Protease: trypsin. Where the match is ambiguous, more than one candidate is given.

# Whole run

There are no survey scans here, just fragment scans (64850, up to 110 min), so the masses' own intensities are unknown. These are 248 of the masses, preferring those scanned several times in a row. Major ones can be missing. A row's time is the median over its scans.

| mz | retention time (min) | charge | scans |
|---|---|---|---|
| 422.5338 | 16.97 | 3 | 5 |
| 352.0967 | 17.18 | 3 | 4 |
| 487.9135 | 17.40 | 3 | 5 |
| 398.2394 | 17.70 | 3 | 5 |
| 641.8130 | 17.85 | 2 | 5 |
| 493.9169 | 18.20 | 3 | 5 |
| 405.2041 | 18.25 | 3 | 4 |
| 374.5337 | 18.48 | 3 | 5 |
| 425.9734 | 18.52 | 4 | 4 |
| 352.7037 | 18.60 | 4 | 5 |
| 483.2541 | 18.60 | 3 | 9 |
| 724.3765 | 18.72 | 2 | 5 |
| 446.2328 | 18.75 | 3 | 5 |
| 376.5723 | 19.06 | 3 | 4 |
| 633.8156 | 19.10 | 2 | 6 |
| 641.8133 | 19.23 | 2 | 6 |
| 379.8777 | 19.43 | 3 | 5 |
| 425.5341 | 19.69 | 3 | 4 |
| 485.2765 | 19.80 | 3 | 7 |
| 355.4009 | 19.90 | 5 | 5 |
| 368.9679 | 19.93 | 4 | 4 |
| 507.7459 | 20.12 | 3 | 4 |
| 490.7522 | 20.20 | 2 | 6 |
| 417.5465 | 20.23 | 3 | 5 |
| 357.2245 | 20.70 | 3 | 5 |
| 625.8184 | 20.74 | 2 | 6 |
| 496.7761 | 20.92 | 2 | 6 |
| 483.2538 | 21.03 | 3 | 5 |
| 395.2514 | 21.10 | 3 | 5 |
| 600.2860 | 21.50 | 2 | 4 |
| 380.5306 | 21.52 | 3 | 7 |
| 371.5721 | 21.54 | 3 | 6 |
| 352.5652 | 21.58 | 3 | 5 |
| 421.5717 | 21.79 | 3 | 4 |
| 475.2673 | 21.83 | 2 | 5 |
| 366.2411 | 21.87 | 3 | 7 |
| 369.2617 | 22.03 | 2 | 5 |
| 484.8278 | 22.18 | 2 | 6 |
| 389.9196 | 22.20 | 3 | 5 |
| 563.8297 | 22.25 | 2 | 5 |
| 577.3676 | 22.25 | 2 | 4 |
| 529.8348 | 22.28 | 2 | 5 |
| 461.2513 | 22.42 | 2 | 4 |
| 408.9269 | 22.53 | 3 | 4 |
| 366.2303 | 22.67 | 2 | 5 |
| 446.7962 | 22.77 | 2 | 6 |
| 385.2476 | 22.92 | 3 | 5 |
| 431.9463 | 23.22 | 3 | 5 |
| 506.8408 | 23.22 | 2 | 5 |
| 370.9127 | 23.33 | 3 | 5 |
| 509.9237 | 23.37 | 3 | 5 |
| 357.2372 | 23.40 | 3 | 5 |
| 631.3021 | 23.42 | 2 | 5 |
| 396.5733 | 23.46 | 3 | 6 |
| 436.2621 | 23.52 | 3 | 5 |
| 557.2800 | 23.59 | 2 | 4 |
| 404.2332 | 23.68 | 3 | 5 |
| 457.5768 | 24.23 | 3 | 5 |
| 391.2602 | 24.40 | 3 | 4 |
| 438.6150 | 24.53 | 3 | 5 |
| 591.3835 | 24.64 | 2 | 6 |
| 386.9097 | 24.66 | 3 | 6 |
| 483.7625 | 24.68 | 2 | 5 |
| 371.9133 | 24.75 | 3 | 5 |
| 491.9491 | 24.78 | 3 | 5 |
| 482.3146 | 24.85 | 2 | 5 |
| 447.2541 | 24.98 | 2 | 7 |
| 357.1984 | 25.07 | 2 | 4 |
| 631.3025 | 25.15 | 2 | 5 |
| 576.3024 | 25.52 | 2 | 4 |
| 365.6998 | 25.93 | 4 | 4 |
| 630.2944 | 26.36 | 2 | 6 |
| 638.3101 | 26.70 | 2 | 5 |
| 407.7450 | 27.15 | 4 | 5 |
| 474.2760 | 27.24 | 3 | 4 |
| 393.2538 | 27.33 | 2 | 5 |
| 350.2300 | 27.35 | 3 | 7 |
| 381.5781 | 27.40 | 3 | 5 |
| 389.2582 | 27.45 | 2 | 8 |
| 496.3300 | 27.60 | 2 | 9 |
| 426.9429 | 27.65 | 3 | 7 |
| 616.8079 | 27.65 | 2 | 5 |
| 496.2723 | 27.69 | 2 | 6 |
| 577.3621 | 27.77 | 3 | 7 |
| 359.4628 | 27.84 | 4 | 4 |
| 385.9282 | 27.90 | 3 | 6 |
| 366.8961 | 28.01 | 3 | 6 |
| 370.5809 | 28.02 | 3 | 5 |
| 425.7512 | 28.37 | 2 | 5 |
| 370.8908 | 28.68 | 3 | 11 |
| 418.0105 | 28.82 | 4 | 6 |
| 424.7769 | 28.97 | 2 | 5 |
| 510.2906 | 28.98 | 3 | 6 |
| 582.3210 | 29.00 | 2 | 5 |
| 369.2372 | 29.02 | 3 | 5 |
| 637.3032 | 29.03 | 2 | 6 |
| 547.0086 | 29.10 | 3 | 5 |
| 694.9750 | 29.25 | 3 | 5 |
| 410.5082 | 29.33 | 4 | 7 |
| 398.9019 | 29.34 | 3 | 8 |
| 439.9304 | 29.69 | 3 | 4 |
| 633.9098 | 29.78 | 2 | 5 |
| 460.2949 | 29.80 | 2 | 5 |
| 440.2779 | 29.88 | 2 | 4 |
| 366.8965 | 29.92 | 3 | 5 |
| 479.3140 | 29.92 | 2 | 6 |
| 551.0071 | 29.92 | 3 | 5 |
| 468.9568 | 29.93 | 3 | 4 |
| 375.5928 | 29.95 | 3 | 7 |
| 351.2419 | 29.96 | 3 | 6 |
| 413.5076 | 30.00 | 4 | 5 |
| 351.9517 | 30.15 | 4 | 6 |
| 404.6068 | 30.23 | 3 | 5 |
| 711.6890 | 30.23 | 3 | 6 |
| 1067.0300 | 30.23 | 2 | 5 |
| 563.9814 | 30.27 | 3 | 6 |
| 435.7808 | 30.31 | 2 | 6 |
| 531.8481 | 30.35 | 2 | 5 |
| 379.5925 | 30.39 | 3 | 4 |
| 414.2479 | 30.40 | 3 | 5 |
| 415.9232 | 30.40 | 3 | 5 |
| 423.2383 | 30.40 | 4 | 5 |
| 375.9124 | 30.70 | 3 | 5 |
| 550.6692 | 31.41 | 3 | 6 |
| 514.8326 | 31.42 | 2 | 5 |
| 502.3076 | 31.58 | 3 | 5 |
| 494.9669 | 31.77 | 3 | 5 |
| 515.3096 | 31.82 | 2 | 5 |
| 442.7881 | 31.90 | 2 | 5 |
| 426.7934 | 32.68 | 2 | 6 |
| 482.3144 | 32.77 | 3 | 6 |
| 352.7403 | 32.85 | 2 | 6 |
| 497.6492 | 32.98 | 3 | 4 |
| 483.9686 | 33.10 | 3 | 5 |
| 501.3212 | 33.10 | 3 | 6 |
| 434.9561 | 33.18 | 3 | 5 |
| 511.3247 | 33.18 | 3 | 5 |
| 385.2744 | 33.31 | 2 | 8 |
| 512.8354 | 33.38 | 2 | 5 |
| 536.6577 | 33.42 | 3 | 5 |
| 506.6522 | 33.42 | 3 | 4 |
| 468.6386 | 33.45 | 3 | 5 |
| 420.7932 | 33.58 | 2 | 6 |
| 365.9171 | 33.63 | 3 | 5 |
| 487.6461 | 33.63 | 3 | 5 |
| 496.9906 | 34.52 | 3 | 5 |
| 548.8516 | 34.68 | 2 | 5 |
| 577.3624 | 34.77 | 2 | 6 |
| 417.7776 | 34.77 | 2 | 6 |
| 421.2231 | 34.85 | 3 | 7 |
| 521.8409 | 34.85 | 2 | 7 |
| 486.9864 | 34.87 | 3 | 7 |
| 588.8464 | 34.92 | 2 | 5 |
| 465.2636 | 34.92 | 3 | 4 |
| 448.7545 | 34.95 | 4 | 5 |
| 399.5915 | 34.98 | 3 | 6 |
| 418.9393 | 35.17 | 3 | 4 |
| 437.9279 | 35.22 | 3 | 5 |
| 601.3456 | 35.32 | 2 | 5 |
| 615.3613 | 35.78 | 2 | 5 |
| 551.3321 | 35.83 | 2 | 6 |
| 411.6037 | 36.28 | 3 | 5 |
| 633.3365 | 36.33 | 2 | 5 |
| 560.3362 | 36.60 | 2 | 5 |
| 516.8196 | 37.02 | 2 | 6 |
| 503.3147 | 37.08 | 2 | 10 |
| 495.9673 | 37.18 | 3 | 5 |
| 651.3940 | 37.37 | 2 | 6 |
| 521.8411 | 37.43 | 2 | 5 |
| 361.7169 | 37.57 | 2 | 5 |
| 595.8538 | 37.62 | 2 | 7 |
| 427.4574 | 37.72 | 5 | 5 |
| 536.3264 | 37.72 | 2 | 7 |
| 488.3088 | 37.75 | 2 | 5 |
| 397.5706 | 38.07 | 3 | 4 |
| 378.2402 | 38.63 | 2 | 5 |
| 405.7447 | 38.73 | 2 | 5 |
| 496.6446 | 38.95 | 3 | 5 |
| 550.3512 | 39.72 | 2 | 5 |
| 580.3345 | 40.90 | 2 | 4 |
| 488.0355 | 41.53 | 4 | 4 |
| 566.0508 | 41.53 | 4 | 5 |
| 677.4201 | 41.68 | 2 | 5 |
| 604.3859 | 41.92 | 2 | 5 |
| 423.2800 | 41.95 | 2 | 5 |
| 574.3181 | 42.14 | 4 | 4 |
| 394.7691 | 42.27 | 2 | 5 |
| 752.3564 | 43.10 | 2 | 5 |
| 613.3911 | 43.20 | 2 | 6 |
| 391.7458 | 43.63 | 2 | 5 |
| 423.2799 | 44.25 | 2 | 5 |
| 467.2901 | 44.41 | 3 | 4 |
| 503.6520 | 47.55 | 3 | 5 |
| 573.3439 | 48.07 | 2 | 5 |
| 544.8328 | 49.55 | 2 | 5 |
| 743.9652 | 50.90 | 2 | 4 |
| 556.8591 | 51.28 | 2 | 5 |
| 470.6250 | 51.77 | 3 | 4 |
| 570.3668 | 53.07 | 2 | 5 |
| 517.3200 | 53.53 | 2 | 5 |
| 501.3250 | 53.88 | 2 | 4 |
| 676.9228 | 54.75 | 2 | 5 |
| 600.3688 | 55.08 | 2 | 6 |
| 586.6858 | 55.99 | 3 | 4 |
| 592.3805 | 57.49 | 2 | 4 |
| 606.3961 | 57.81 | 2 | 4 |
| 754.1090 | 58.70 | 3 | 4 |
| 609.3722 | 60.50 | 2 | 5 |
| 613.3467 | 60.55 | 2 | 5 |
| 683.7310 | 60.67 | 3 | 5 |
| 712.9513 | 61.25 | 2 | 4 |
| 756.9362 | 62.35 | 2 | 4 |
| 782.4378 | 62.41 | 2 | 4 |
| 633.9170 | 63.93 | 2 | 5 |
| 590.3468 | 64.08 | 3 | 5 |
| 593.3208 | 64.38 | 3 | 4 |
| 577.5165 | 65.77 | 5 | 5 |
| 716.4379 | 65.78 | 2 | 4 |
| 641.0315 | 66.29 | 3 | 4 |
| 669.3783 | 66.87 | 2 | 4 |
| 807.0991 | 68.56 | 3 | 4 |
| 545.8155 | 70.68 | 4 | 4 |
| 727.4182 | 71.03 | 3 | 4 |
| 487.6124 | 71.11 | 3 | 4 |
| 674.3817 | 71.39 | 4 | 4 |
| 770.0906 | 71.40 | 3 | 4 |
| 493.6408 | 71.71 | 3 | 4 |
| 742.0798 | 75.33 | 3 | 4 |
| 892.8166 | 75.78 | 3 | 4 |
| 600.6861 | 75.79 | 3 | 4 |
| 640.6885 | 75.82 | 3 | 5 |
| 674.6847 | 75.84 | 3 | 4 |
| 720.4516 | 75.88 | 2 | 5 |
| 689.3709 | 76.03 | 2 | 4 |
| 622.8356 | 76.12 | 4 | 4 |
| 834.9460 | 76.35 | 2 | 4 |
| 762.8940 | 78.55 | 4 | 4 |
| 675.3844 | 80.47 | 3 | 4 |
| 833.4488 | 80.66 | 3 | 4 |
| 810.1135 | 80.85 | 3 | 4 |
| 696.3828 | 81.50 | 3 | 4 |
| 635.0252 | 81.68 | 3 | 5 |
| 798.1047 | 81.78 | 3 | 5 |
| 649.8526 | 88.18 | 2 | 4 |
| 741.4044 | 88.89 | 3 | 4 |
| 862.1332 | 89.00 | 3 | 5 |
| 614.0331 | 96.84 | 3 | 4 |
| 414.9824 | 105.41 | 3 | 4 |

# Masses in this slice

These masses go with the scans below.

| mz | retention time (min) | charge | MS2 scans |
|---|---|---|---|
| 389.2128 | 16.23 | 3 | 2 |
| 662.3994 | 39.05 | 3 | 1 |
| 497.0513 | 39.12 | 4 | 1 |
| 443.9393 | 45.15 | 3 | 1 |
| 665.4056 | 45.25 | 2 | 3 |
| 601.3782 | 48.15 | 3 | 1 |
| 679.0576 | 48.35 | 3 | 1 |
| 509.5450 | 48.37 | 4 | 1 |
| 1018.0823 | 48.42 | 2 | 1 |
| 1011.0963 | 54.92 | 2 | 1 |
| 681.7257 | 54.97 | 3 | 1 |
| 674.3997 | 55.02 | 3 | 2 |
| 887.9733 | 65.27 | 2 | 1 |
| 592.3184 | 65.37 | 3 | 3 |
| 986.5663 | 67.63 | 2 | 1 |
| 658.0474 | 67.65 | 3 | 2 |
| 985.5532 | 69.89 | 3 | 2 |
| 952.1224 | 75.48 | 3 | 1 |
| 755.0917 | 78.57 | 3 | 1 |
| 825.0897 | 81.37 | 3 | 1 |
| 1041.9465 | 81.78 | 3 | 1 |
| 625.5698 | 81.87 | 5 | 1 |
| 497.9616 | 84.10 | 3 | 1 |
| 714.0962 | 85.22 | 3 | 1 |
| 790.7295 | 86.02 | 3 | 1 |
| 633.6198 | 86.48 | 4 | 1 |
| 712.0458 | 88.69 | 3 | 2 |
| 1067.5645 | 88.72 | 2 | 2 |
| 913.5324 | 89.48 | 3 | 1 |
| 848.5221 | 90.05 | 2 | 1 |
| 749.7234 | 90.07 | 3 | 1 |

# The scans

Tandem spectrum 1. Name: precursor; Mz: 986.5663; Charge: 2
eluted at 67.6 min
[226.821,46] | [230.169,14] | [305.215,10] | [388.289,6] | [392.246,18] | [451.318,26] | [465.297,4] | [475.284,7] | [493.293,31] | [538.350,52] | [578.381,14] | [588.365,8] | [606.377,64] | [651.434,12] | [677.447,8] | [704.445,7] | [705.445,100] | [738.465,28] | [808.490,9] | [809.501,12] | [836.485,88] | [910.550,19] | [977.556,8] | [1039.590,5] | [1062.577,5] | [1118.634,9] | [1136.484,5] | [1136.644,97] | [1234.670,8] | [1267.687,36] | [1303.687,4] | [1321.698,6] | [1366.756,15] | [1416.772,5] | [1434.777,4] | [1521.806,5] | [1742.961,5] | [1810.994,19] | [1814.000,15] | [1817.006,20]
Fragment annotation: 451.318 is y1 +K[+304.2071], 538.350 is y2 +S, 651.434 is y3 +I, 738.465 is y4 +S, 809.501 is y5 +A, 910.550 is y6 +T, 1039.590 is y7 +E, 1136.644 is y8 +P, 1267.687 is y9 +M, 1366.756 is y10 +V, 392.246 is b1 +[+304.2071]-S, 493.293 is b2 +T, 606.377 is b3 +I, 705.445 is b4 +V, 836.485 is b5 +M, 1062.577 is b7 +PE, 1234.670 is b9 +TA, 1321.698 is b10 +S, 1434.777 is b11 +I, 1521.806 is b12 +S, 1118.634 is y8-H2O, 475.284 is b2-H2O, 588.365 is b3-H2O, 1303.687 is b10-H2O, 1416.772 is b11-H2O, 465.297 is a2, 578.381 is a3, 677.447 is a4, 808.490 is a5, 977.556 is precursor-H2O++, 305.215 is cleaved tag
Match: [+304.2071]-STIVMPETASISK[+304.2071] (0.99)

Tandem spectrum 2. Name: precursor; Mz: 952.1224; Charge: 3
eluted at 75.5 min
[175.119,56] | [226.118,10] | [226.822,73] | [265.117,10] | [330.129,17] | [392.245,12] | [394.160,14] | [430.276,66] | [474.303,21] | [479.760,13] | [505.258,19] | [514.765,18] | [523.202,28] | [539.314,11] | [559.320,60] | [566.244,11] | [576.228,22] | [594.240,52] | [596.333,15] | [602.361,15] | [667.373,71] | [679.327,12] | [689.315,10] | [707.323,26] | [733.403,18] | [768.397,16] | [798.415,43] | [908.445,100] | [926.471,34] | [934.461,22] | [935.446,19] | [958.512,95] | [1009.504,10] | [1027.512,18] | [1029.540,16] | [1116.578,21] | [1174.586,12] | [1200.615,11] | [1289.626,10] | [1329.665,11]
Fragment annotation: 175.119 is y1 +R, 474.303 is y4 +SVL, 602.361 is y5 +Q, 733.403 is y6 +M, 958.512 is y8 +PQ, 479.760 is y8++, 1029.540 is y9 +A, 1116.578 is y10 +S, 392.245 is b1 +[+304.2071]-S, 539.314 is b2 +F, 596.333 is b3 +G, 667.373 is b4 +A, 798.415 is b5 +M, 926.471 is b6 +Q, 1027.512 is b7 +T, 1174.586 is b8 +F, 1009.504 is b7-H2O, 226.118 is internal PQ
Match: [+304.2071]-SFGAMQTFNSSEM[+15.9949]SAPQMQSVLR (0.99)

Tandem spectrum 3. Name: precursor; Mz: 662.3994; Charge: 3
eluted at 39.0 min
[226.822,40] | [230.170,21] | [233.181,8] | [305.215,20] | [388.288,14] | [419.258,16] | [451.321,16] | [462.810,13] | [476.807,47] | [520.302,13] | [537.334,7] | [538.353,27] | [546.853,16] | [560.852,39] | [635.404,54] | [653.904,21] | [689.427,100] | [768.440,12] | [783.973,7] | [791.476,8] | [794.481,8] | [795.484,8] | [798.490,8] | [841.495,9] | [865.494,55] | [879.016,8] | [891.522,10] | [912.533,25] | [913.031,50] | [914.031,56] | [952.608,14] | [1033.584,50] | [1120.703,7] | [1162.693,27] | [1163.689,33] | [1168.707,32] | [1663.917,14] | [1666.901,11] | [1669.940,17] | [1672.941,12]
Fragment annotation: 451.321 is y1 +K[+304.2071], 538.353 is y2 +S, 768.440 is y4 +TE, 865.494 is y5 +P, 1033.584 is y7 +PA, 783.973 is y9++ +TK[+304.2071], 419.258 is b1 +[+304.2071]-N, 520.302 is b2 +T, 952.608 is b3 +K[+304.2071], 476.807 is b3++, 1120.703 is b5 +PA, 560.852 is b5++, 305.215 is cleaved tag
Match: [+304.2071]-NTK[+304.2071]PAPTESK[+304.2071] (0.99)

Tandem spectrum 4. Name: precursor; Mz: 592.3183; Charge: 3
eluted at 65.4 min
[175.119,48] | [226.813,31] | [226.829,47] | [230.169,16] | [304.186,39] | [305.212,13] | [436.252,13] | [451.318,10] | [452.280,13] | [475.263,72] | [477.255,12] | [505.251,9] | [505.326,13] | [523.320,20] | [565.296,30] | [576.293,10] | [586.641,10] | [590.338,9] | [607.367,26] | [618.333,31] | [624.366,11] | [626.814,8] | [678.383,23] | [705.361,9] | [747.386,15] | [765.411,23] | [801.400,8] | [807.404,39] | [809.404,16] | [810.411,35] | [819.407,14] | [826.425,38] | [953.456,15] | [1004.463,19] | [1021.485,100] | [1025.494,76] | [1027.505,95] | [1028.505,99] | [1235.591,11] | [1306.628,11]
Fragment annotation: 175.119 is y1 +R, 607.367 is y4 +LYR, 304.186 is y4++, 475.263 is y7++ +LND, 576.293 is y9++ +SD, 626.814 is y10++ +T, 452.280 is b1 +[+304.2071]-F, 523.320 is b2 +A, 624.366 is b3 +T, 826.425 is b5 +SD, 477.255 is y3-NH3, 590.338 is y4-NH3, 705.361 is y5-NH3, 819.407 is y6-NH3, 1235.591 is y10-NH3, 1306.628 is y11-NH3, 586.641 is precursor-NH3+++, 305.212 is cleaved tag
Match: [+304.2071]-FATSDLNDLYRR (0.99)

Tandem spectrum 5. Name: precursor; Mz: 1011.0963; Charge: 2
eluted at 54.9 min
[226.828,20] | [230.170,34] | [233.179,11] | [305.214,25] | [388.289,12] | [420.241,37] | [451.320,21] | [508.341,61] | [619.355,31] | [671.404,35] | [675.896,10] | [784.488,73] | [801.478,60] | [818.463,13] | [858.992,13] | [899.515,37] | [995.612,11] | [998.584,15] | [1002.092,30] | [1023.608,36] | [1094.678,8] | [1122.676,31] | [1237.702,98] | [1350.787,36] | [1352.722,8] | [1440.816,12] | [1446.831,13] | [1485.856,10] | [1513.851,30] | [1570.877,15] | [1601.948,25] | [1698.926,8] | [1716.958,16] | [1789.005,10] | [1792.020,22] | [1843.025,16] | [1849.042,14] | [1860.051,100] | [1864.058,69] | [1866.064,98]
Fragment annotation: 451.320 is y1 +K[+304.2071], 508.341 is y2 +G, 671.404 is y3 +Y, 784.488 is y4 +L, 899.515 is y5 +D, 998.584 is y6 +V, 1601.948 is y9 +GNK[+304.2071], 801.478 is y9++, 420.241 is b1 +[+304.2071]-D, 1023.608 is b4 +GNK[+304.2071], 1122.676 is b5 +V, 1237.702 is b6 +D, 619.355 is b6++, 1350.787 is b7 +L, 675.896 is b7++, 1513.851 is b8 +Y, 1570.877 is b9 +G, 995.612 is a4, 1094.678 is a5, 1485.856 is a8, 1002.092 is precursor-H2O++, 305.214 is cleaved tag
Match: [+304.2071]-DGNK[+304.2071]VDLYGK[+304.2071] (0.99)

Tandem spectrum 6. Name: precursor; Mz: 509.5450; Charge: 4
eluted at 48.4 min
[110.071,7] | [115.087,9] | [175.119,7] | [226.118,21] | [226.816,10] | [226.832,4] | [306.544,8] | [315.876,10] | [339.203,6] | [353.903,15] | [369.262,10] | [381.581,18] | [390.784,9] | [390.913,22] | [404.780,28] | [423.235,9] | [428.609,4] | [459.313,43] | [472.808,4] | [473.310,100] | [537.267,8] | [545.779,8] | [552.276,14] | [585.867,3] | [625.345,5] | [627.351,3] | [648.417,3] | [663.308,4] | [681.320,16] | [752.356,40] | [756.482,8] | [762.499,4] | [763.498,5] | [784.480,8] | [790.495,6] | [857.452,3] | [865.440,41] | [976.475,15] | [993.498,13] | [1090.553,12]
Fragment annotation: 175.119 is y1 +R, 423.235 is y3 +FT, 552.276 is y4 +E, 681.320 is y5 +E, 752.356 is y6 +A, 865.440 is y7 +L, 993.498 is y8 +Q, 1090.553 is y9 +P, 545.779 is y9++, 369.262 is b1++ +[+304.2071]-K[+304.2071], 404.780 is b2++ +A, 473.310 is b3++ +H, 315.876 is b3+++, 585.867 is b5++ +PQ, 390.913 is b5+++, 428.609 is b6+++ +L, 663.308 is y5-H2O, 976.475 is y8-NH3, 537.267 is y9-NH3++, 226.118 is internal PQ, 339.203 is internal PQL, 110.071 is immonium H
Match: [+304.2071]-K[+304.2071]AHPQLAEEFTR (0.99)

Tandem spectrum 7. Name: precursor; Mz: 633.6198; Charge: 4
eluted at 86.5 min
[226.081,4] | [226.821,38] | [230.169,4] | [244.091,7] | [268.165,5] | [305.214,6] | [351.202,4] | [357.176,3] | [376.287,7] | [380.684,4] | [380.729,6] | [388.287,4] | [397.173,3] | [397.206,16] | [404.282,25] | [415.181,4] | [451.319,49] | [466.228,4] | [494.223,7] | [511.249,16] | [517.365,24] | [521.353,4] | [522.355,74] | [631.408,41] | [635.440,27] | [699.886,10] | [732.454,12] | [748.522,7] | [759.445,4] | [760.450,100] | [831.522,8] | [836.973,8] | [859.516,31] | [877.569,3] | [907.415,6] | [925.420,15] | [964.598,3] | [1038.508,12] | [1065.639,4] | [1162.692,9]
Fragment annotation: 451.319 is y1 +K[+304.2071], 522.355 is y2 +A, 635.440 is y3 +L, 748.522 is y4 +L, 877.569 is y5 +E, 964.598 is y6 +S, 1065.639 is y7 +T, 1162.692 is y8 +P, 836.973 is y13++, 404.282 is b1 +[+304.2071]-V, 517.365 is b2 +L, 631.408 is b3 +N, 760.450 is b4 +E, 859.516 is b5 +V, 376.287 is a1, 732.454 is a4, 831.522 is a5, 226.081 is internal NE-H2O, 244.091 is internal NE, 268.165 is internal PGL, 357.176 is internal LNE, 397.206 is internal PGLE, 415.181 is internal PTSE, 511.249 is internal PGLEN, 305.214 is cleaved tag
Match: [+304.2071]-VLNEVPGLENPTSELLAK[+304.2071] (0.99)

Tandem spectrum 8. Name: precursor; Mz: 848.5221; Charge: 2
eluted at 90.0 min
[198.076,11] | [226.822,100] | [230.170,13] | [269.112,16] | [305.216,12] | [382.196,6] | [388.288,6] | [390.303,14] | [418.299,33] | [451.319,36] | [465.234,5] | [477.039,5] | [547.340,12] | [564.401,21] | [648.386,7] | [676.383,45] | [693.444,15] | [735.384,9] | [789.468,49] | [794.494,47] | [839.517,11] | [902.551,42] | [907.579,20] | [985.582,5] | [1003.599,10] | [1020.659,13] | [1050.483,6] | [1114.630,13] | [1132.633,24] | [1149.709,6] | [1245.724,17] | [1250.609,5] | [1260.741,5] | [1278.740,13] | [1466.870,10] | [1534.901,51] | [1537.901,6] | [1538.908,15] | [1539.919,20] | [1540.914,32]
Fragment annotation: 451.319 is y1 +K[+304.2071], 564.401 is y2 +L, 693.444 is y3 +E, 794.494 is y4 +T, 907.579 is y5 +I, 1020.659 is y6 +L, 1149.709 is y7 +E, 1278.740 is y8 +E, 418.299 is b1 +[+304.2071]-I, 547.340 is b2 +E, 676.383 is b3 +E, 789.468 is b4 +L, 902.551 is b5 +I, 1003.599 is b6 +T, 1132.633 is b7 +E, 1245.724 is b8 +L, 1260.741 is y8-H2O, 985.582 is b6-H2O, 1114.630 is b7-H2O, 390.303 is a1, 648.386 is a3, 839.517 is precursor-H2O++, 305.216 is cleaved tag
Match: [+304.2071]-IEELITELK[+304.2071] (0.99)

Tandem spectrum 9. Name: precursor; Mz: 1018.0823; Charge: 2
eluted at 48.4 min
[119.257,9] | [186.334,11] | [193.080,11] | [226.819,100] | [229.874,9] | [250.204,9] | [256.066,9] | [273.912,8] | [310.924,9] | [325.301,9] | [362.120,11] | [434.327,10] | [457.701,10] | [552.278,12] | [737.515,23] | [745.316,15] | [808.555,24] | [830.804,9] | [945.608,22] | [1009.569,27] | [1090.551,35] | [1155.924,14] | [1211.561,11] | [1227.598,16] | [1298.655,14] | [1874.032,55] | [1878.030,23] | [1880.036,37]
Fragment annotation: 552.278 is y4, 1090.551 is y9, 1227.598 is y10 +H, 1298.655 is y11 +A, 737.515 is b1 +[+304.2071]-K[+304.2071], 808.555 is b2 +A, 945.608 is b3 +H, 1009.569 is precursor-NH3++
Match: [+304.2071]-K[+304.2071]AHPQLAEEFTR (0.90)

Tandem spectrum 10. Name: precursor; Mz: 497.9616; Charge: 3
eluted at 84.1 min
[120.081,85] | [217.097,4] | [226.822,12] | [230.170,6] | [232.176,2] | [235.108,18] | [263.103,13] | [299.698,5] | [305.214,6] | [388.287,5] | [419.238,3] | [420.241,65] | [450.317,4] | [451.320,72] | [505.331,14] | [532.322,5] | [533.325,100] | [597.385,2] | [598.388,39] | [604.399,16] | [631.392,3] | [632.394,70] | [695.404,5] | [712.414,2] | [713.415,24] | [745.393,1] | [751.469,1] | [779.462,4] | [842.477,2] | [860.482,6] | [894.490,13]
Fragment annotation: 451.320 is y1 +K[+304.2071], 598.388 is y2 +F, 299.698 is y2++, 713.415 is y3 +D, 860.482 is y4 +F, 420.241 is b1 +[+304.2071]-D, 533.325 is b2 +L, 632.394 is b3 +V, 779.462 is b4 +F, 894.490 is b5 +D, 695.404 is y3-H2O, 842.477 is y4-H2O, 505.331 is a2, 604.399 is a3, 751.469 is a4, 235.108 is internal FD-CO, 263.103 is internal FD, 120.081 is immonium F, 305.214 is cleaved tag
Match: [+304.2071]-DLVFDFK[+304.2071] (0.99)

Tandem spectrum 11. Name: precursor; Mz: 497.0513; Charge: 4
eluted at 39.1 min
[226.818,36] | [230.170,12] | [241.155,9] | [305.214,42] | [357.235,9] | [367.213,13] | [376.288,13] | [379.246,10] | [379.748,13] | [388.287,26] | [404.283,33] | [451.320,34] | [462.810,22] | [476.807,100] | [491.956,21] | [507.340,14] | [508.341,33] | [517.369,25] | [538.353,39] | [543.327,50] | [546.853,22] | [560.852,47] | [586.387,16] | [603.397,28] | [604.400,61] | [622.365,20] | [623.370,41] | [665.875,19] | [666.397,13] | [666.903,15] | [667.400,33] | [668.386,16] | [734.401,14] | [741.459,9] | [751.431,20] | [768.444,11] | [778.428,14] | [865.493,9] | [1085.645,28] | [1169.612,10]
The same neutral mass as scan 3, in a different charge state and at about the same time. Shared peaks include scan 3's b3++, b5++, y1, y2, y4 and y5.
Fragment annotation: 451.320 is y1 +K[+304.2071], 538.353 is y2 +S, 667.400 is y3 +E, 768.444 is y4 +T, 865.493 is y5 +P, 476.807 is b3++ +[+304.2071]-NTK[+304.2071], 560.852 is b5++ +PA, 305.214 is cleaved tag
Match: [+304.2071]-NTK[+304.2071]PAPTESK[+304.2071] (0.99)
Another precursor seems to contribute: [+304.2071]-LVSHQDGK[+304.2071]/3 at m/z 497.96, with 508.341 is y2, 517.369 is b2, 604.400 is b3, 623.370 is y3, 741.459 is b4, 751.431 is y4

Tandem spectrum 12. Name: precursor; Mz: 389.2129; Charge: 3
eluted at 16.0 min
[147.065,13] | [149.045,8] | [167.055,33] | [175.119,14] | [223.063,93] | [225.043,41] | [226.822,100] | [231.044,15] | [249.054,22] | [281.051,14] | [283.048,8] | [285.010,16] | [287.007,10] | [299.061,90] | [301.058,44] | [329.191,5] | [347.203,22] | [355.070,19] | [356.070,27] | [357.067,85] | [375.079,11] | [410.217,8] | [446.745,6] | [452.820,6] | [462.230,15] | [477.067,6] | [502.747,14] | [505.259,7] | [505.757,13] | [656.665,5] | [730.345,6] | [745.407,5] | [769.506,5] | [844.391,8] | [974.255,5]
Fragment annotation: 175.119 is y1 +R, 347.203 is y3 +TA, 462.230 is y4 +D, 410.217 is b4++, 329.191 is y3-H2O, 730.345 is y6-NH3
Match: [+304.2071]-NERDTAR (0.90)

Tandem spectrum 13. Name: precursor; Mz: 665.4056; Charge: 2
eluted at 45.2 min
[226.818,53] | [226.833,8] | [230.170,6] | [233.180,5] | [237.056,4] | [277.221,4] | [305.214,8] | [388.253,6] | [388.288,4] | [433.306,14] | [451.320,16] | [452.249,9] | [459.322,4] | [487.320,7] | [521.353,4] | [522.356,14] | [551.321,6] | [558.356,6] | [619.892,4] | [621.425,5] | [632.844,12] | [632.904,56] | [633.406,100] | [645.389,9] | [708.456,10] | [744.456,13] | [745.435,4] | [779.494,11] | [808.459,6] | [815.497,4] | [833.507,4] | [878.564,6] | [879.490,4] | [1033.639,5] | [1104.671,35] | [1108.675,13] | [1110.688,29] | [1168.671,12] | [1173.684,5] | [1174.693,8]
Fragment annotation: 451.320 is y1 +K[+304.2071], 522.356 is y2 +A, 621.425 is y3 +V, 708.456 is y4 +S, 779.494 is y5 +A, 878.564 is y6 +V, 452.249 is b1 +[+304.2071]-M[+15.9949], 551.321 is b2 +V, 808.459 is b5 +ASV, 879.490 is b6 +A, 433.306 is y1-H2O, 487.320 is b2-CH4SO, 558.356 is b3-CH4SO, 645.389 is b4-CH4SO, 744.456 is b5-CH4SO, 815.497 is b6-CH4SO, 633.406 is precursor-CH4SO++, 305.214 is cleaved tag
Match: [+304.2071]-M[+15.9949]VASVAK[+304.2071] (0.99)

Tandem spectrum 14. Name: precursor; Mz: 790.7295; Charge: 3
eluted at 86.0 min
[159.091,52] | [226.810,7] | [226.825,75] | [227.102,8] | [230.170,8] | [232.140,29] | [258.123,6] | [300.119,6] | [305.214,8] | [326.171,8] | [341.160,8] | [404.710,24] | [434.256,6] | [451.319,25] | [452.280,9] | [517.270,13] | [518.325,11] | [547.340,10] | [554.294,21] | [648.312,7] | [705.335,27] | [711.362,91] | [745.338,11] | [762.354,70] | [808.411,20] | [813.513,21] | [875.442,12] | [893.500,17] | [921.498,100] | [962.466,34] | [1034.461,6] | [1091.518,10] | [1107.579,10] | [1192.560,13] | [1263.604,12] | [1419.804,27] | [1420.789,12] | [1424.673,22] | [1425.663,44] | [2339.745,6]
Fragment annotation: 232.140 is y2 +GR, 517.270 is y5 +GLD, 648.312 is y6 +M, 705.335 is y7 +G, 762.354 is y8 +G, 875.442 is y9 +I, 962.466 is y10 +S, 1091.518 is y11 +E, 1192.560 is y12 +T, 1263.604 is y13 +A, 452.280 is b1 +[+304.2071]-F, 711.362 is b4 +SGD, 808.411 is b5 +P, 921.498 is b6 +I, 1107.579 is b7 +W, 745.338 is y8-NH3, 893.500 is a6, 258.123 is internal WA, 326.171 is internal DPI, 159.091 is immonium W, 305.214 is cleaved tag
Match: [+304.2071]-FSGDPIWATESIGGMGLDGR (0.99)

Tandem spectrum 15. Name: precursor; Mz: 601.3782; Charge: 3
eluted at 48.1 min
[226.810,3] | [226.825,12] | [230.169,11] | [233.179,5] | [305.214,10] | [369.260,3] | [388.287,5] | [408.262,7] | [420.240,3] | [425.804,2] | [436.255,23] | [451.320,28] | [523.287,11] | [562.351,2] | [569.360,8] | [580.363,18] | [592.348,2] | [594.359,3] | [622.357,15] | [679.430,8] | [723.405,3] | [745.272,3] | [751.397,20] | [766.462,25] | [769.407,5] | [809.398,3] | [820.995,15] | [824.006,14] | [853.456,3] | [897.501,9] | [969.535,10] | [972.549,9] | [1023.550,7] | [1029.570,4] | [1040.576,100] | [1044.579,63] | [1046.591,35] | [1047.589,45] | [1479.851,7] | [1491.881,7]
Fragment annotation: 451.320 is y1 +K[+304.2071], 580.363 is y2 +E, 853.456 is y5 +SGE, 425.804 is b2++ +[+304.2071]-LK[+304.2071], 562.351 is y2-H2O, 305.214 is cleaved tag
Match: [+304.2071]-LK[+304.2071]VSGEEK[+304.2071] (0.80)

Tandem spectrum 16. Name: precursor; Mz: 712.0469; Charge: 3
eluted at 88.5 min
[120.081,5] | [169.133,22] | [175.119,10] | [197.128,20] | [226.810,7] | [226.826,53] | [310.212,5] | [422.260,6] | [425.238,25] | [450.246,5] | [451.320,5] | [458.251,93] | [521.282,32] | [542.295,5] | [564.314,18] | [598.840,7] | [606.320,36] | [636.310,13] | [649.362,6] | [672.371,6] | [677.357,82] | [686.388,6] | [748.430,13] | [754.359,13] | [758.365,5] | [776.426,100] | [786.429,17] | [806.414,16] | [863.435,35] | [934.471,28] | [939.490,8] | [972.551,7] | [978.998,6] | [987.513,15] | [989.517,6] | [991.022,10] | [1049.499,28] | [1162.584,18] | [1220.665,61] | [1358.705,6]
Fragment annotation: 175.119 is y1 +R, 450.246 is y3 +FQ, 521.282 is y4 +A, 636.310 is y5 +D, 806.414 is y7 +GL, 863.435 is y8 +G, 934.471 is y9 +A, 1049.499 is y10 +D, 1162.584 is y11 +L, 1358.705 is y13 +PV, 606.320 is b2 +[+304.2071]-WD, 677.357 is b3 +A, 776.426 is b4 +V, 972.551 is b6 +PV, 649.362 is a3, 748.430 is a4, 169.133 is internal VP-CO, 197.128 is internal VP, 310.212 is internal PVL, 425.238 is internal PVLD, 120.081 is immonium F
Match: [+304.2071]-WDAVPVLDAGGLDAFQR (0.99)

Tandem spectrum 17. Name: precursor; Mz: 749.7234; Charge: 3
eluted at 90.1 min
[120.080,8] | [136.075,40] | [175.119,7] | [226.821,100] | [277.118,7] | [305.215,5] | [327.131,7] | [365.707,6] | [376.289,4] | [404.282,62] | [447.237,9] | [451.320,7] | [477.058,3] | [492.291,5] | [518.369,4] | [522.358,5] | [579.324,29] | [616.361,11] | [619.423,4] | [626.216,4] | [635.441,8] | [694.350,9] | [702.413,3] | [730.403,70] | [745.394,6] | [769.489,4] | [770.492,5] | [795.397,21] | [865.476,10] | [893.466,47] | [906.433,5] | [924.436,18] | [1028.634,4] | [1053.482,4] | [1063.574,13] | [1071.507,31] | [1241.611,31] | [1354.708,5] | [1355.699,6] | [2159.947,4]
Fragment annotation: 175.119 is y1 +R, 492.291 is y4 +GFL, 579.324 is y5 +S, 694.350 is y6 +D, 795.397 is y7 +T, 924.436 is y8 +E, 1071.507 is y9 +F, 1241.611 is y11 +GL, 404.282 is b1 +[+304.2071]-V, 616.361 is b3 +PD, 730.403 is b4 +N, 893.466 is b5 +Y, 1063.574 is b7 +IG, 906.433 is y8-H2O, 376.289 is a1, 702.413 is a4, 865.476 is a5, 277.118 is internal FE, 327.131 is internal PDN, 120.080 is immonium F, 136.075 is immonium Y, 305.215 is cleaved tag
Match: [+304.2071]-VPDNYIGLFETDSGFLR (0.99)

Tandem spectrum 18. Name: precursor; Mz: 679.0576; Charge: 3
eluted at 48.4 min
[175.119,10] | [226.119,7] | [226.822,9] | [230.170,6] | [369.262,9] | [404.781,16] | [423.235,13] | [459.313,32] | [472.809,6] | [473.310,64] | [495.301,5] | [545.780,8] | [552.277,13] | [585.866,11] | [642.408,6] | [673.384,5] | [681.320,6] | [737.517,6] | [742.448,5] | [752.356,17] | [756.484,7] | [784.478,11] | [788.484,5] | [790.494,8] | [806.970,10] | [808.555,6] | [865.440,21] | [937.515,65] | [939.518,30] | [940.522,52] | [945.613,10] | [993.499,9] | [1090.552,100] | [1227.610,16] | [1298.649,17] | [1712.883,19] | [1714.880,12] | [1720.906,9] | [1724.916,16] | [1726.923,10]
The same neutral mass as scan 6, in a different charge state and at about the same time. Shared peaks include scan 6's y3, y4, y5, y6, y7, y8, y9 and y9++.
Fragment annotation: 175.119 is y1 +R, 423.235 is y3 +FT, 552.277 is y4 +E, 681.320 is y5 +E, 752.356 is y6 +A, 865.440 is y7 +L, 993.499 is y8 +Q, 1090.552 is y9 +P, 545.780 is y9++, 1227.610 is y10 +H, 1298.649 is y11 +A, 737.517 is b1 +[+304.2071]-K[+304.2071], 369.262 is b1++, 808.555 is b2 +A, 404.781 is b2++, 945.613 is b3 +H, 473.310 is b3++, 585.866 is b5++ +PQ, 642.408 is b6++ +L, 742.448 is b8++ +AE, 806.970 is b9++ +E, 673.384 is precursor-NH3+++, 226.119 is internal PQ
Match: [+304.2071]-K[+304.2071]AHPQLAEEFTR (0.99)

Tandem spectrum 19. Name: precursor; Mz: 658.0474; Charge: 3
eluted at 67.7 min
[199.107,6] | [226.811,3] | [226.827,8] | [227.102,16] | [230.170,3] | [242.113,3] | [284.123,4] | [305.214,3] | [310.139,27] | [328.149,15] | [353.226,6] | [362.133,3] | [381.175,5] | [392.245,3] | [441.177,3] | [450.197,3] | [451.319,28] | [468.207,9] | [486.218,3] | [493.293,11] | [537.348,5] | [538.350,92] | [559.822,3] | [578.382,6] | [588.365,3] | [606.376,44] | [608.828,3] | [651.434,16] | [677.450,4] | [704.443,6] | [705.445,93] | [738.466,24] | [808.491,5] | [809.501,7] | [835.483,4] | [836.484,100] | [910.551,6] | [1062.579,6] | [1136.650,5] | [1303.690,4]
Same neutral mass as scan 1, in a different charge state and at about the same time. The peaks in common include that scan's b7, y1, y2, y3, y4, y5, y6 and y8.
Fragment annotation: 451.319 is y1 +K[+304.2071], 538.350 is y2 +S, 651.434 is y3 +I, 738.466 is y4 +S, 809.501 is y5 +A, 910.551 is y6 +T, 1136.650 is y8 +PE, 392.245 is b1 +[+304.2071]-S, 493.293 is b2 +T, 606.376 is b3 +I, 705.445 is b4 +V, 836.484 is b5 +M, 1062.579 is b7 +PE, 559.822 is y8-H2O++, 588.365 is b3-H2O, 1303.690 is b10-H2O, 578.382 is a3, 677.450 is a4, 808.491 is a5, 199.107 is internal PE-CO, 227.102 is internal PE, 310.139 is internal PET-H2O, 328.149 is internal PET, 486.218 is internal PETAS, 305.214 is cleaved tag
Match: [+304.2071]-STIVMPETASISK[+304.2071] (0.99)

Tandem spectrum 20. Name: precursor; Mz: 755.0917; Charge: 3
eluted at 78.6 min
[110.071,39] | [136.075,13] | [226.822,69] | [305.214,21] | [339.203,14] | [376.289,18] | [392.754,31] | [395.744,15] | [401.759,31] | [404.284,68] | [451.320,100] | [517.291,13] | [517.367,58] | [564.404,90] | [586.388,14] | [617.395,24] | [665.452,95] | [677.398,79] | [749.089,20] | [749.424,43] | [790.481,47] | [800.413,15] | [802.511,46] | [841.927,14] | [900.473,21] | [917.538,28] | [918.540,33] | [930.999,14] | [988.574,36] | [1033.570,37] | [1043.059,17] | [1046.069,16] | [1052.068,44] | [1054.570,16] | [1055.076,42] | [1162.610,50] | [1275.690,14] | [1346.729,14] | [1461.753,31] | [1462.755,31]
Fragment annotation: 451.320 is y1 +K[+304.2071], 564.404 is y2 +L, 665.452 is y3 +T, 802.511 is y4 +H, 401.759 is y4++, 917.538 is y5 +D, 988.574 is y6 +A, 404.284 is b1 +[+304.2071]-V, 517.367 is b2 +L, 677.398 is b3 +C[+57.0215], 790.481 is b4 +L, 918.540 is b5 +Q, 1033.570 is b6 +D, 1162.610 is b7 +E, 1275.690 is b8 +I, 1346.729 is b9 +A, 1461.753 is b10 +D, 392.754 is y4-H2O++, 841.927 is b12-NH3++, 376.289 is a1, 749.089 is precursor-H2O+++, 749.424 is precursor-NH3+++, 110.071 is immonium H, 305.214 is cleaved tag, 1462.755 is b10 M+1
Match: [+304.2071]-VLC[+57.0215]LQDEIADHTLK[+304.2071] (0.99)

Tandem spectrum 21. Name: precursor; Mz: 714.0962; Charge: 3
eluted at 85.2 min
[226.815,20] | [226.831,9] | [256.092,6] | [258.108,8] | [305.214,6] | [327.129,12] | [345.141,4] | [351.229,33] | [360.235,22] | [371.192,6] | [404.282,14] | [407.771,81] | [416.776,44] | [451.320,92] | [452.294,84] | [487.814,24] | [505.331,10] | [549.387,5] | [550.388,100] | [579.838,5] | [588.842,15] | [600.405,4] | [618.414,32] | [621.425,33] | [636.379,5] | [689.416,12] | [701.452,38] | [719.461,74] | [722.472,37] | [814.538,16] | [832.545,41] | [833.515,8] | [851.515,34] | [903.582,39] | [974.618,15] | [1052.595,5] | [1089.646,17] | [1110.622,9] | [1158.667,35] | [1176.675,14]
Fragment annotation: 451.320 is y1 +K[+304.2071], 550.388 is y2 +V, 621.425 is y3 +A, 722.472 is y4 +T, 851.515 is y5 +E, 404.282 is b1 +[+304.2071]-V, 505.331 is b2 +T, 618.414 is b3 +I, 719.461 is b4 +T, 832.545 is b5 +I, 903.582 is b6 +A, 974.618 is b7 +A, 1089.646 is b8 +D, 1176.675 is b9 +S, 600.405 is b3-H2O, 701.452 is b4-H2O, 814.538 is b5-H2O, 1158.667 is b9-H2O, 258.108 is internal AAD, 345.141 is internal AADS, 371.192 is internal IAAD, 305.214 is cleaved tag
Match: [+304.2071]-VTITIAADSIETAVK[+304.2071] (0.99)

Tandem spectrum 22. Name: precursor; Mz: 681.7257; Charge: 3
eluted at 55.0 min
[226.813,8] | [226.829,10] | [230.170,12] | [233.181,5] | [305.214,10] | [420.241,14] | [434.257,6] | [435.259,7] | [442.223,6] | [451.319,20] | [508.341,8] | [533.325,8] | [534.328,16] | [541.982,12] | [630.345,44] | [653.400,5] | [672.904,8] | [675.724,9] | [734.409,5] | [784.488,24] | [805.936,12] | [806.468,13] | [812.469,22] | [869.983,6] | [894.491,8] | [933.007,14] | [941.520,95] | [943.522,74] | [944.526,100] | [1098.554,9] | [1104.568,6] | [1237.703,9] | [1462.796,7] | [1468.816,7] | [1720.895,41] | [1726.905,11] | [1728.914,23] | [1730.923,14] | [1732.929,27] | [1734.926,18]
Fragment annotation: 451.319 is y1 +K[+304.2071], 508.341 is y2 +G, 784.488 is y4 +LY, 812.469 is y9++, 541.982 is y9+++, 420.241 is b1 +[+304.2071]-D, 630.345 is b6++, 675.724 is precursor-H2O+++, 305.214 is cleaved tag
Match: [+304.2071]-DGNK[+304.2071]VDLYGK[+304.2071] and a sodium ion in place of a proton (+21.982 Da), position not fixed by the fragments (0.40)

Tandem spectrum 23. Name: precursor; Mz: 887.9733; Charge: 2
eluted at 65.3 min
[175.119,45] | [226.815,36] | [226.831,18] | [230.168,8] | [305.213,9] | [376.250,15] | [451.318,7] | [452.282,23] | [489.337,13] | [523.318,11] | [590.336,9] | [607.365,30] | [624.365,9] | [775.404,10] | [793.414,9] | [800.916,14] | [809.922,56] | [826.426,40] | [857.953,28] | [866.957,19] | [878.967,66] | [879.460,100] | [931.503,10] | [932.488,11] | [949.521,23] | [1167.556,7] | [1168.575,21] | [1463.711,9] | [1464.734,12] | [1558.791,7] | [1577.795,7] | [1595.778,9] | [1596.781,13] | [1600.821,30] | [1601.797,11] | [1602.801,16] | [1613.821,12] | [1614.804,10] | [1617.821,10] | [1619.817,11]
Same neutral mass as scan 4, in a different charge state and at about the same time. The peaks in common include that scan's b1, b2, b3, b5, y1 and y4.
Fragment annotation: 175.119 is y1 +R, 607.365 is y4 +LYR, 949.521 is y7 +LND, 452.282 is b1 +[+304.2071]-F, 523.318 is b2 +A, 624.365 is b3 +T, 826.426 is b5 +SD, 1168.575 is b8 +LND, 1600.821 is b11 +LYR, 800.916 is b11++, 590.336 is y4-NH3, 931.503 is y7-H2O, 932.488 is y7-NH3, 878.967 is precursor-H2O++, 879.460 is precursor-NH3++, 305.213 is cleaved tag
Match: [+304.2071]-FATSDLNDLYRR (0.99)

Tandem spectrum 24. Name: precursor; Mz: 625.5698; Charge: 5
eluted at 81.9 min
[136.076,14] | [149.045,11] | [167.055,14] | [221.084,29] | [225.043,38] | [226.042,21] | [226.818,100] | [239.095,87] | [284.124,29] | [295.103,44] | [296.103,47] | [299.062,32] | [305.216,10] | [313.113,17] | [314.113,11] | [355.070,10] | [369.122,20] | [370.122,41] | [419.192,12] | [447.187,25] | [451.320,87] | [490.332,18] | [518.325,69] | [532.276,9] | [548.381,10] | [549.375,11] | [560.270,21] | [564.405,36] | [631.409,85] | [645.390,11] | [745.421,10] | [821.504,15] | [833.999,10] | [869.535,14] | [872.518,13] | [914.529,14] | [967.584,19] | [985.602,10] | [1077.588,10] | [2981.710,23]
Fragment annotation: 451.320 is y1 +K[+304.2071], 564.405 is y2 +L, 821.504 is y4 +EQ, 833.999 is y9++, 967.584 is y12++ +PAV, 645.390 is y12+++, 518.325 is b3 +[+304.2071]-GGV, 631.409 is b4 +I, 914.529 is b7 +PGE, 1077.588 is b8 +Y, 490.332 is a3, 284.124 is internal PGE, 447.187 is internal PGEY, 560.270 is internal PGEYI, 872.518 is internal PAVDK[+304.2071]G, 136.076 is immonium Y, 305.216 is cleaved tag
Match: [+304.2071]-GGVIPGEYIPAVDK[+304.2071]GIQEQLK[+304.2071] (0.90)

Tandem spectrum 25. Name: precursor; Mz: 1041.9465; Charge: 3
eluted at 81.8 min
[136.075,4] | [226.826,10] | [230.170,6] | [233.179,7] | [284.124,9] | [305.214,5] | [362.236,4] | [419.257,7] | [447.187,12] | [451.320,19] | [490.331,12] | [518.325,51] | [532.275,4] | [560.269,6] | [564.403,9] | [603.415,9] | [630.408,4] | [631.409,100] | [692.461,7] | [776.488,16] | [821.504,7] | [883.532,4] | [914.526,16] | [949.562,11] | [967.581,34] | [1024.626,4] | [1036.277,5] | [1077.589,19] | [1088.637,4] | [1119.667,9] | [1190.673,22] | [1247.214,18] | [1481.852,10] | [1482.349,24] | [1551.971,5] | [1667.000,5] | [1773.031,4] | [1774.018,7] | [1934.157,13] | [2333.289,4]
The same neutral mass as scan 24, at another charge and at about the same time. Recurring here: scan 24's b3, b4, b7, b8, y1, y2, y4 and y12++.
Fragment annotation: 451.320 is y1 +K[+304.2071], 564.403 is y2 +L, 692.461 is y3 +Q, 821.504 is y4 +E, 949.562 is y5 +Q, 1119.667 is y7 +GI, 1551.971 is y8 +K[+304.2071], 776.488 is y8++, 1667.000 is y9 +D, 883.532 is y10++ +V, 1934.157 is y12 +PA, 967.581 is y12++, 1247.214 is y17++, 362.236 is b1 +[+304.2071]-G, 419.257 is b2 +G, 518.325 is b3 +V, 631.409 is b4 +I, 914.526 is b7 +PGE, 1077.589 is b8 +Y, 1190.673 is b9 +I, 490.331 is a3, 603.415 is a4, 1036.277 is precursor-NH3+++, 284.124 is internal PGE, 447.187 is internal PGEY, 560.269 is internal PGEYI, 136.075 is immonium Y, 305.214 is cleaved tag
Match: [+304.2071]-GGVIPGEYIPAVDK[+304.2071]GIQEQLK[+304.2071] (0.99)

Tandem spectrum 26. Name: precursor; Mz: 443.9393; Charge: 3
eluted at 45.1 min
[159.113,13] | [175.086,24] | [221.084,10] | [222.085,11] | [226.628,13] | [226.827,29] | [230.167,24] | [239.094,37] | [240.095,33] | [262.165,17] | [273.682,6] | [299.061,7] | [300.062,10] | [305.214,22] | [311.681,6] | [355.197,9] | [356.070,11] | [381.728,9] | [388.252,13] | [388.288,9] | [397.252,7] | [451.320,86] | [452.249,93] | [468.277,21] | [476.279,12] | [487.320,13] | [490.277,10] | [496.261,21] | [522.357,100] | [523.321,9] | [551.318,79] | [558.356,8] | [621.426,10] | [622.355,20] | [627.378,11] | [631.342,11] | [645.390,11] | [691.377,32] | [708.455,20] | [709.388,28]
The same neutral mass as scan 13, at another charge and at about the same time. Recurring here: that scan's b1, b2, y1, y2, y3 and y4.
Fragment annotation: 451.320 is y1 +K[+304.2071], 522.357 is y2 +A, 621.426 is y3 +V, 708.455 is y4 +S, 452.249 is b1 +[+304.2071]-M[+15.9949], 551.318 is b2 +V, 622.355 is b3 +A, 709.388 is b4 +S, 487.320 is b2-CH4SO, 558.356 is b3-CH4SO, 645.390 is b4-CH4SO, 691.377 is b4-H2O, 523.321 is a2, 305.214 is cleaved tag
Match: [+304.2071]-M[+15.9949]VASVAK[+304.2071] (0.99)

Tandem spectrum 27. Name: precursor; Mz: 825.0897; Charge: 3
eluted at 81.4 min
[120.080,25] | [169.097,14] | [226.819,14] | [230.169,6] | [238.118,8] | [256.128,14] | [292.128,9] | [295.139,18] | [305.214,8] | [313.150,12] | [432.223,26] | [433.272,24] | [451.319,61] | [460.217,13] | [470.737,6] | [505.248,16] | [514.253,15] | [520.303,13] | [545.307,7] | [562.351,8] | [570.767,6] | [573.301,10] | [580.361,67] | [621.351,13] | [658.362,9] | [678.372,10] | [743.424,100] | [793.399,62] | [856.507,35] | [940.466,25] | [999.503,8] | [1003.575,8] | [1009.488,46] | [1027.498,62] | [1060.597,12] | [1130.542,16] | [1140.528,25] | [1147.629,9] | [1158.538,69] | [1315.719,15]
Fragment annotation: 451.319 is y1 +K[+304.2071], 580.361 is y2 +E, 743.424 is y3 +Y, 856.507 is y4 +L, 1003.575 is y5 +F, 1060.597 is y6 +G, 1147.629 is y7 +S, 1315.719 is y9 +PA, 658.362 is y9++, 433.272 is b1 +[+304.2071]-Q, 520.303 is b2 +S, 621.351 is b3 +T, 678.372 is b4 +G, 793.399 is b5 +D, 940.466 is b6 +F, 1027.498 is b7 +S, 1158.538 is b8 +M, 562.351 is y2-H2O, 1009.488 is b7-H2O, 1140.528 is b8-H2O, 999.503 is a7, 1130.542 is a8, 169.097 is internal PA, 238.118 is internal PAS-H2O, 256.128 is internal PAS, 292.128 is internal SGF, 313.150 is internal PASG, 460.217 is internal PASGF, 573.301 is internal PASGFL, 120.080 is immonium F, 305.214 is cleaved tag
Match: [+304.2071]-QSTGDFSMPASGFLYEK[+304.2071] (0.99)

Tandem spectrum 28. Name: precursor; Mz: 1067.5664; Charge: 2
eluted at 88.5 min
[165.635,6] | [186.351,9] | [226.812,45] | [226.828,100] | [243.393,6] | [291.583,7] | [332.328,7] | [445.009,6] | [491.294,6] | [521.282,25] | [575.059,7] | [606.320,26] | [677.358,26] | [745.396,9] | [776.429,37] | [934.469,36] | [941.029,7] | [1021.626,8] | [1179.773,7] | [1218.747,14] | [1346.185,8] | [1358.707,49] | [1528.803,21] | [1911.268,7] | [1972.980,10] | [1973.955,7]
Same neutral mass as scan 16, at another charge and at about the same time. The peaks in common include that scan's b2, b3, b4, y4, y9 and y13.
Fragment annotation: 521.282 is y4, 934.469 is y9, 1358.707 is y13, 1528.803 is y15 +AV, 491.294 is b1 +[+304.2071]-W, 606.320 is b2 +D, 677.358 is b3 +A, 776.429 is b4 +V
Match: [+304.2071]-WDAVPVLDAGGLDAFQR (0.90)

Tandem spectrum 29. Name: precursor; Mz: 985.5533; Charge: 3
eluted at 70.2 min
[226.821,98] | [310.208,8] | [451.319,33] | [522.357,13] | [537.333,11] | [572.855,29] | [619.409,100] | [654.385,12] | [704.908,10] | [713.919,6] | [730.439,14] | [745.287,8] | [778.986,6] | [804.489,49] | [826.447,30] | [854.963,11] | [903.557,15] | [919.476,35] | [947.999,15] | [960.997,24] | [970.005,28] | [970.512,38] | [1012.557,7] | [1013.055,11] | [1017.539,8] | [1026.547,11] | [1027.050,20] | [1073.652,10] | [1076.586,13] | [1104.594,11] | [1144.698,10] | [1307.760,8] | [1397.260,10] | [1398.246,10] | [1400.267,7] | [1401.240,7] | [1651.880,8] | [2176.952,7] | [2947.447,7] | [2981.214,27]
Fragment annotation: 451.319 is y1 +K[+304.2071], 522.357 is y2 +A, 619.409 is y3 +P, 310.208 is y3++, 804.489 is y5 +GQ, 903.557 is y6 +V, 1073.652 is b7, 537.333 is b7++, 1144.698 is b8 +A, 572.855 is b8++, 1307.760 is b9 +Y, 654.385 is b9++, 704.908 is b10++ +T, 1651.880 is b12 +QD, 826.447 is b12++, 854.963 is b13++ +G, 919.476 is b14++ +E, 970.005 is b15++ +T, 1026.547 is b16++ +L, 1104.594 is b18++ +VG, 730.439 is y4-NH3, 960.997 is b15-H2O++, 1017.539 is b16-H2O++, 970.512 is b15++ M+1, 1027.050 is b16++ M+1
Match: [+304.2071]-RTTPSIIAYTQDGETLVGQPAK[+304.2071] (0.99)

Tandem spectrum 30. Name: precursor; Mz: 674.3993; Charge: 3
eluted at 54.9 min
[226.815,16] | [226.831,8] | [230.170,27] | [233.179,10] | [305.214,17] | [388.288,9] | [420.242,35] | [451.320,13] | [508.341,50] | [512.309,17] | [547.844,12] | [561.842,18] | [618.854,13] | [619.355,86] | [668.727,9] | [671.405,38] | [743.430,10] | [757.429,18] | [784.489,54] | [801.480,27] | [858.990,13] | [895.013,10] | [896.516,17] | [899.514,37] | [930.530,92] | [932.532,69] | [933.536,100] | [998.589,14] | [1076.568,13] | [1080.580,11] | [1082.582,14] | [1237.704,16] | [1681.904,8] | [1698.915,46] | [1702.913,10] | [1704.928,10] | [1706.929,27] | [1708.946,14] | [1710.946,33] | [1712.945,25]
Same neutral mass as scan 5, at another charge and at about the same time. Shared peaks include scan 5's b6++, y1, y2, y3, y4, y5, y6 and y9++.
Fragment annotation: 451.320 is y1 +K[+304.2071], 508.341 is y2 +G, 671.405 is y3 +Y, 784.489 is y4 +L, 899.514 is y5 +D, 998.589 is y6 +V, 801.480 is y9++ +GNK[+304.2071], 420.242 is b1 +[+304.2071]-D, 512.309 is b4++ +GNK[+304.2071], 561.842 is b5++ +V, 1237.704 is b6 +D, 619.355 is b6++, 757.429 is b8++ +LY, 668.727 is precursor-NH3+++, 305.214 is cleaved tag
Match: [+304.2071]-DGNK[+304.2071]VDLYGK[+304.2071] (0.99)

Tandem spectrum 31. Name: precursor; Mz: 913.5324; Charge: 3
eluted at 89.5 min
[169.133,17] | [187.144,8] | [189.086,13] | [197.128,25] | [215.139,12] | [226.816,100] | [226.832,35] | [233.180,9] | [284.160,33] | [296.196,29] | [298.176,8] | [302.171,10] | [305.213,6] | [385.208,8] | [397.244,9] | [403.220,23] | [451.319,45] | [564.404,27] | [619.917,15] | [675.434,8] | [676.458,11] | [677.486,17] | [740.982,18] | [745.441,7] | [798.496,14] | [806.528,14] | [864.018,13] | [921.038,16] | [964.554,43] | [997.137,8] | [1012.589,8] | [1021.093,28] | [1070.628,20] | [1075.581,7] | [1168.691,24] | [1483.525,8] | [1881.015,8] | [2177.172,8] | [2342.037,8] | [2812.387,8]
Fragment annotation: 451.319 is y1 +K[+304.2071], 564.404 is y2 +I, 677.486 is y3 +L, 806.528 is y4 +E, 619.917 is y5++ +K[+304.2071], 676.458 is y6++ +I, 740.982 is y7++ +E, 798.496 is y8++ +D, 864.018 is y9++ +M, 921.038 is y10++ +N, 964.554 is y11++ +S, 1021.093 is y12++ +I, 1070.628 is y13++ +V, 1168.691 is y15++ +PV, 189.086 is b2 +ST, 302.171 is b3 +L, 403.220 is b4 +T, 1012.589 is y12-NH3++, 284.160 is b3-H2O, 385.208 is b4-H2O, 169.133 is internal PV-CO, 187.144 is internal TL-CO, 197.128 is internal PV, 215.139 is internal TL, 296.196 is internal PVV, 298.176 is internal TPV, 397.244 is internal TPVV, 675.434 is internal EIK[+304.2071], 305.213 is cleaved tag
Match: STLTPVVISNMDEIK[+304.2071]ELIK[+304.2071] (0.99)

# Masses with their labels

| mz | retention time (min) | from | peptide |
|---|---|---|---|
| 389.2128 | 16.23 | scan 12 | [+304.2071]-NERDTAR |
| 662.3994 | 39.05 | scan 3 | [+304.2071]-NTK[+304.2071]PAPTESK[+304.2071] |
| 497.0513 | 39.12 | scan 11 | [+304.2071]-NTK[+304.2071]PAPTESK[+304.2071] |
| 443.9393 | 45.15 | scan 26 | [+304.2071]-M[+15.9949]VASVAK[+304.2071] |
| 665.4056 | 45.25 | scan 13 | [+304.2071]-M[+15.9949]VASVAK[+304.2071] |
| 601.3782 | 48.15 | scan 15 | [+304.2071]-LK[+304.2071]VSGEEK[+304.2071] (uncertain) |
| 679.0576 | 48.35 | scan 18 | [+304.2071]-K[+304.2071]AHPQLAEEFTR |
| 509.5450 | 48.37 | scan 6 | [+304.2071]-K[+304.2071]AHPQLAEEFTR |
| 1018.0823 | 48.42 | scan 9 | [+304.2071]-K[+304.2071]AHPQLAEEFTR |
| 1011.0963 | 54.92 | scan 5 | [+304.2071]-DGNK[+304.2071]VDLYGK[+304.2071] |
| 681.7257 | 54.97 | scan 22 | [+304.2071]-DGNK[+304.2071]VDLYGK[+304.2071] with a sodium ion in place of a proton (+21.982 Da); the site is not settled (only a guess) |
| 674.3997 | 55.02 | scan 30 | [+304.2071]-DGNK[+304.2071]VDLYGK[+304.2071] |
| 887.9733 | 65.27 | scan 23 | [+304.2071]-FATSDLNDLYRR |
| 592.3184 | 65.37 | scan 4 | [+304.2071]-FATSDLNDLYRR |
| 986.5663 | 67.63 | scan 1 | [+304.2071]-STIVMPETASISK[+304.2071] |
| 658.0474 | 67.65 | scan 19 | [+304.2071]-STIVMPETASISK[+304.2071] |
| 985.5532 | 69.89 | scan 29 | [+304.2071]-RTTPSIIAYTQDGETLVGQPAK[+304.2071] |
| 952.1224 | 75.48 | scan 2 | [+304.2071]-SFGAMQTFNSSEM[+15.9949]SAPQMQSVLR |
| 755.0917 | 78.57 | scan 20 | [+304.2071]-VLC[+57.0215]LQDEIADHTLK[+304.2071] |
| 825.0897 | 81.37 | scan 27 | [+304.2071]-QSTGDFSMPASGFLYEK[+304.2071] |
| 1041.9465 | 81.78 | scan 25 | [+304.2071]-GGVIPGEYIPAVDK[+304.2071]GIQEQLK[+304.2071] |
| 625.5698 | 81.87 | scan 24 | [+304.2071]-GGVIPGEYIPAVDK[+304.2071]GIQEQLK[+304.2071] |
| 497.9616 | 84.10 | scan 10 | [+304.2071]-DLVFDFK[+304.2071] |
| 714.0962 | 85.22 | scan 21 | [+304.2071]-VTITIAADSIETAVK[+304.2071] |
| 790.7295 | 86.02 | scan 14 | [+304.2071]-FSGDPIWATESIGGMGLDGR |
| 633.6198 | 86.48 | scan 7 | [+304.2071]-VLNEVPGLENPTSELLAK[+304.2071] |
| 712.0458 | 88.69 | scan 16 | [+304.2071]-WDAVPVLDAGGLDAFQR |
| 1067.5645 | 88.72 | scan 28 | [+304.2071]-WDAVPVLDAGGLDAFQR |
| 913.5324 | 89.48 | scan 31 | STLTPVVISNMDEIK[+304.2071]ELIK[+304.2071] |
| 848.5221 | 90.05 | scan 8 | [+304.2071]-IEELITELK[+304.2071] |
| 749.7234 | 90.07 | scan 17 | [+304.2071]-VPDNYIGLFETDSGFLR |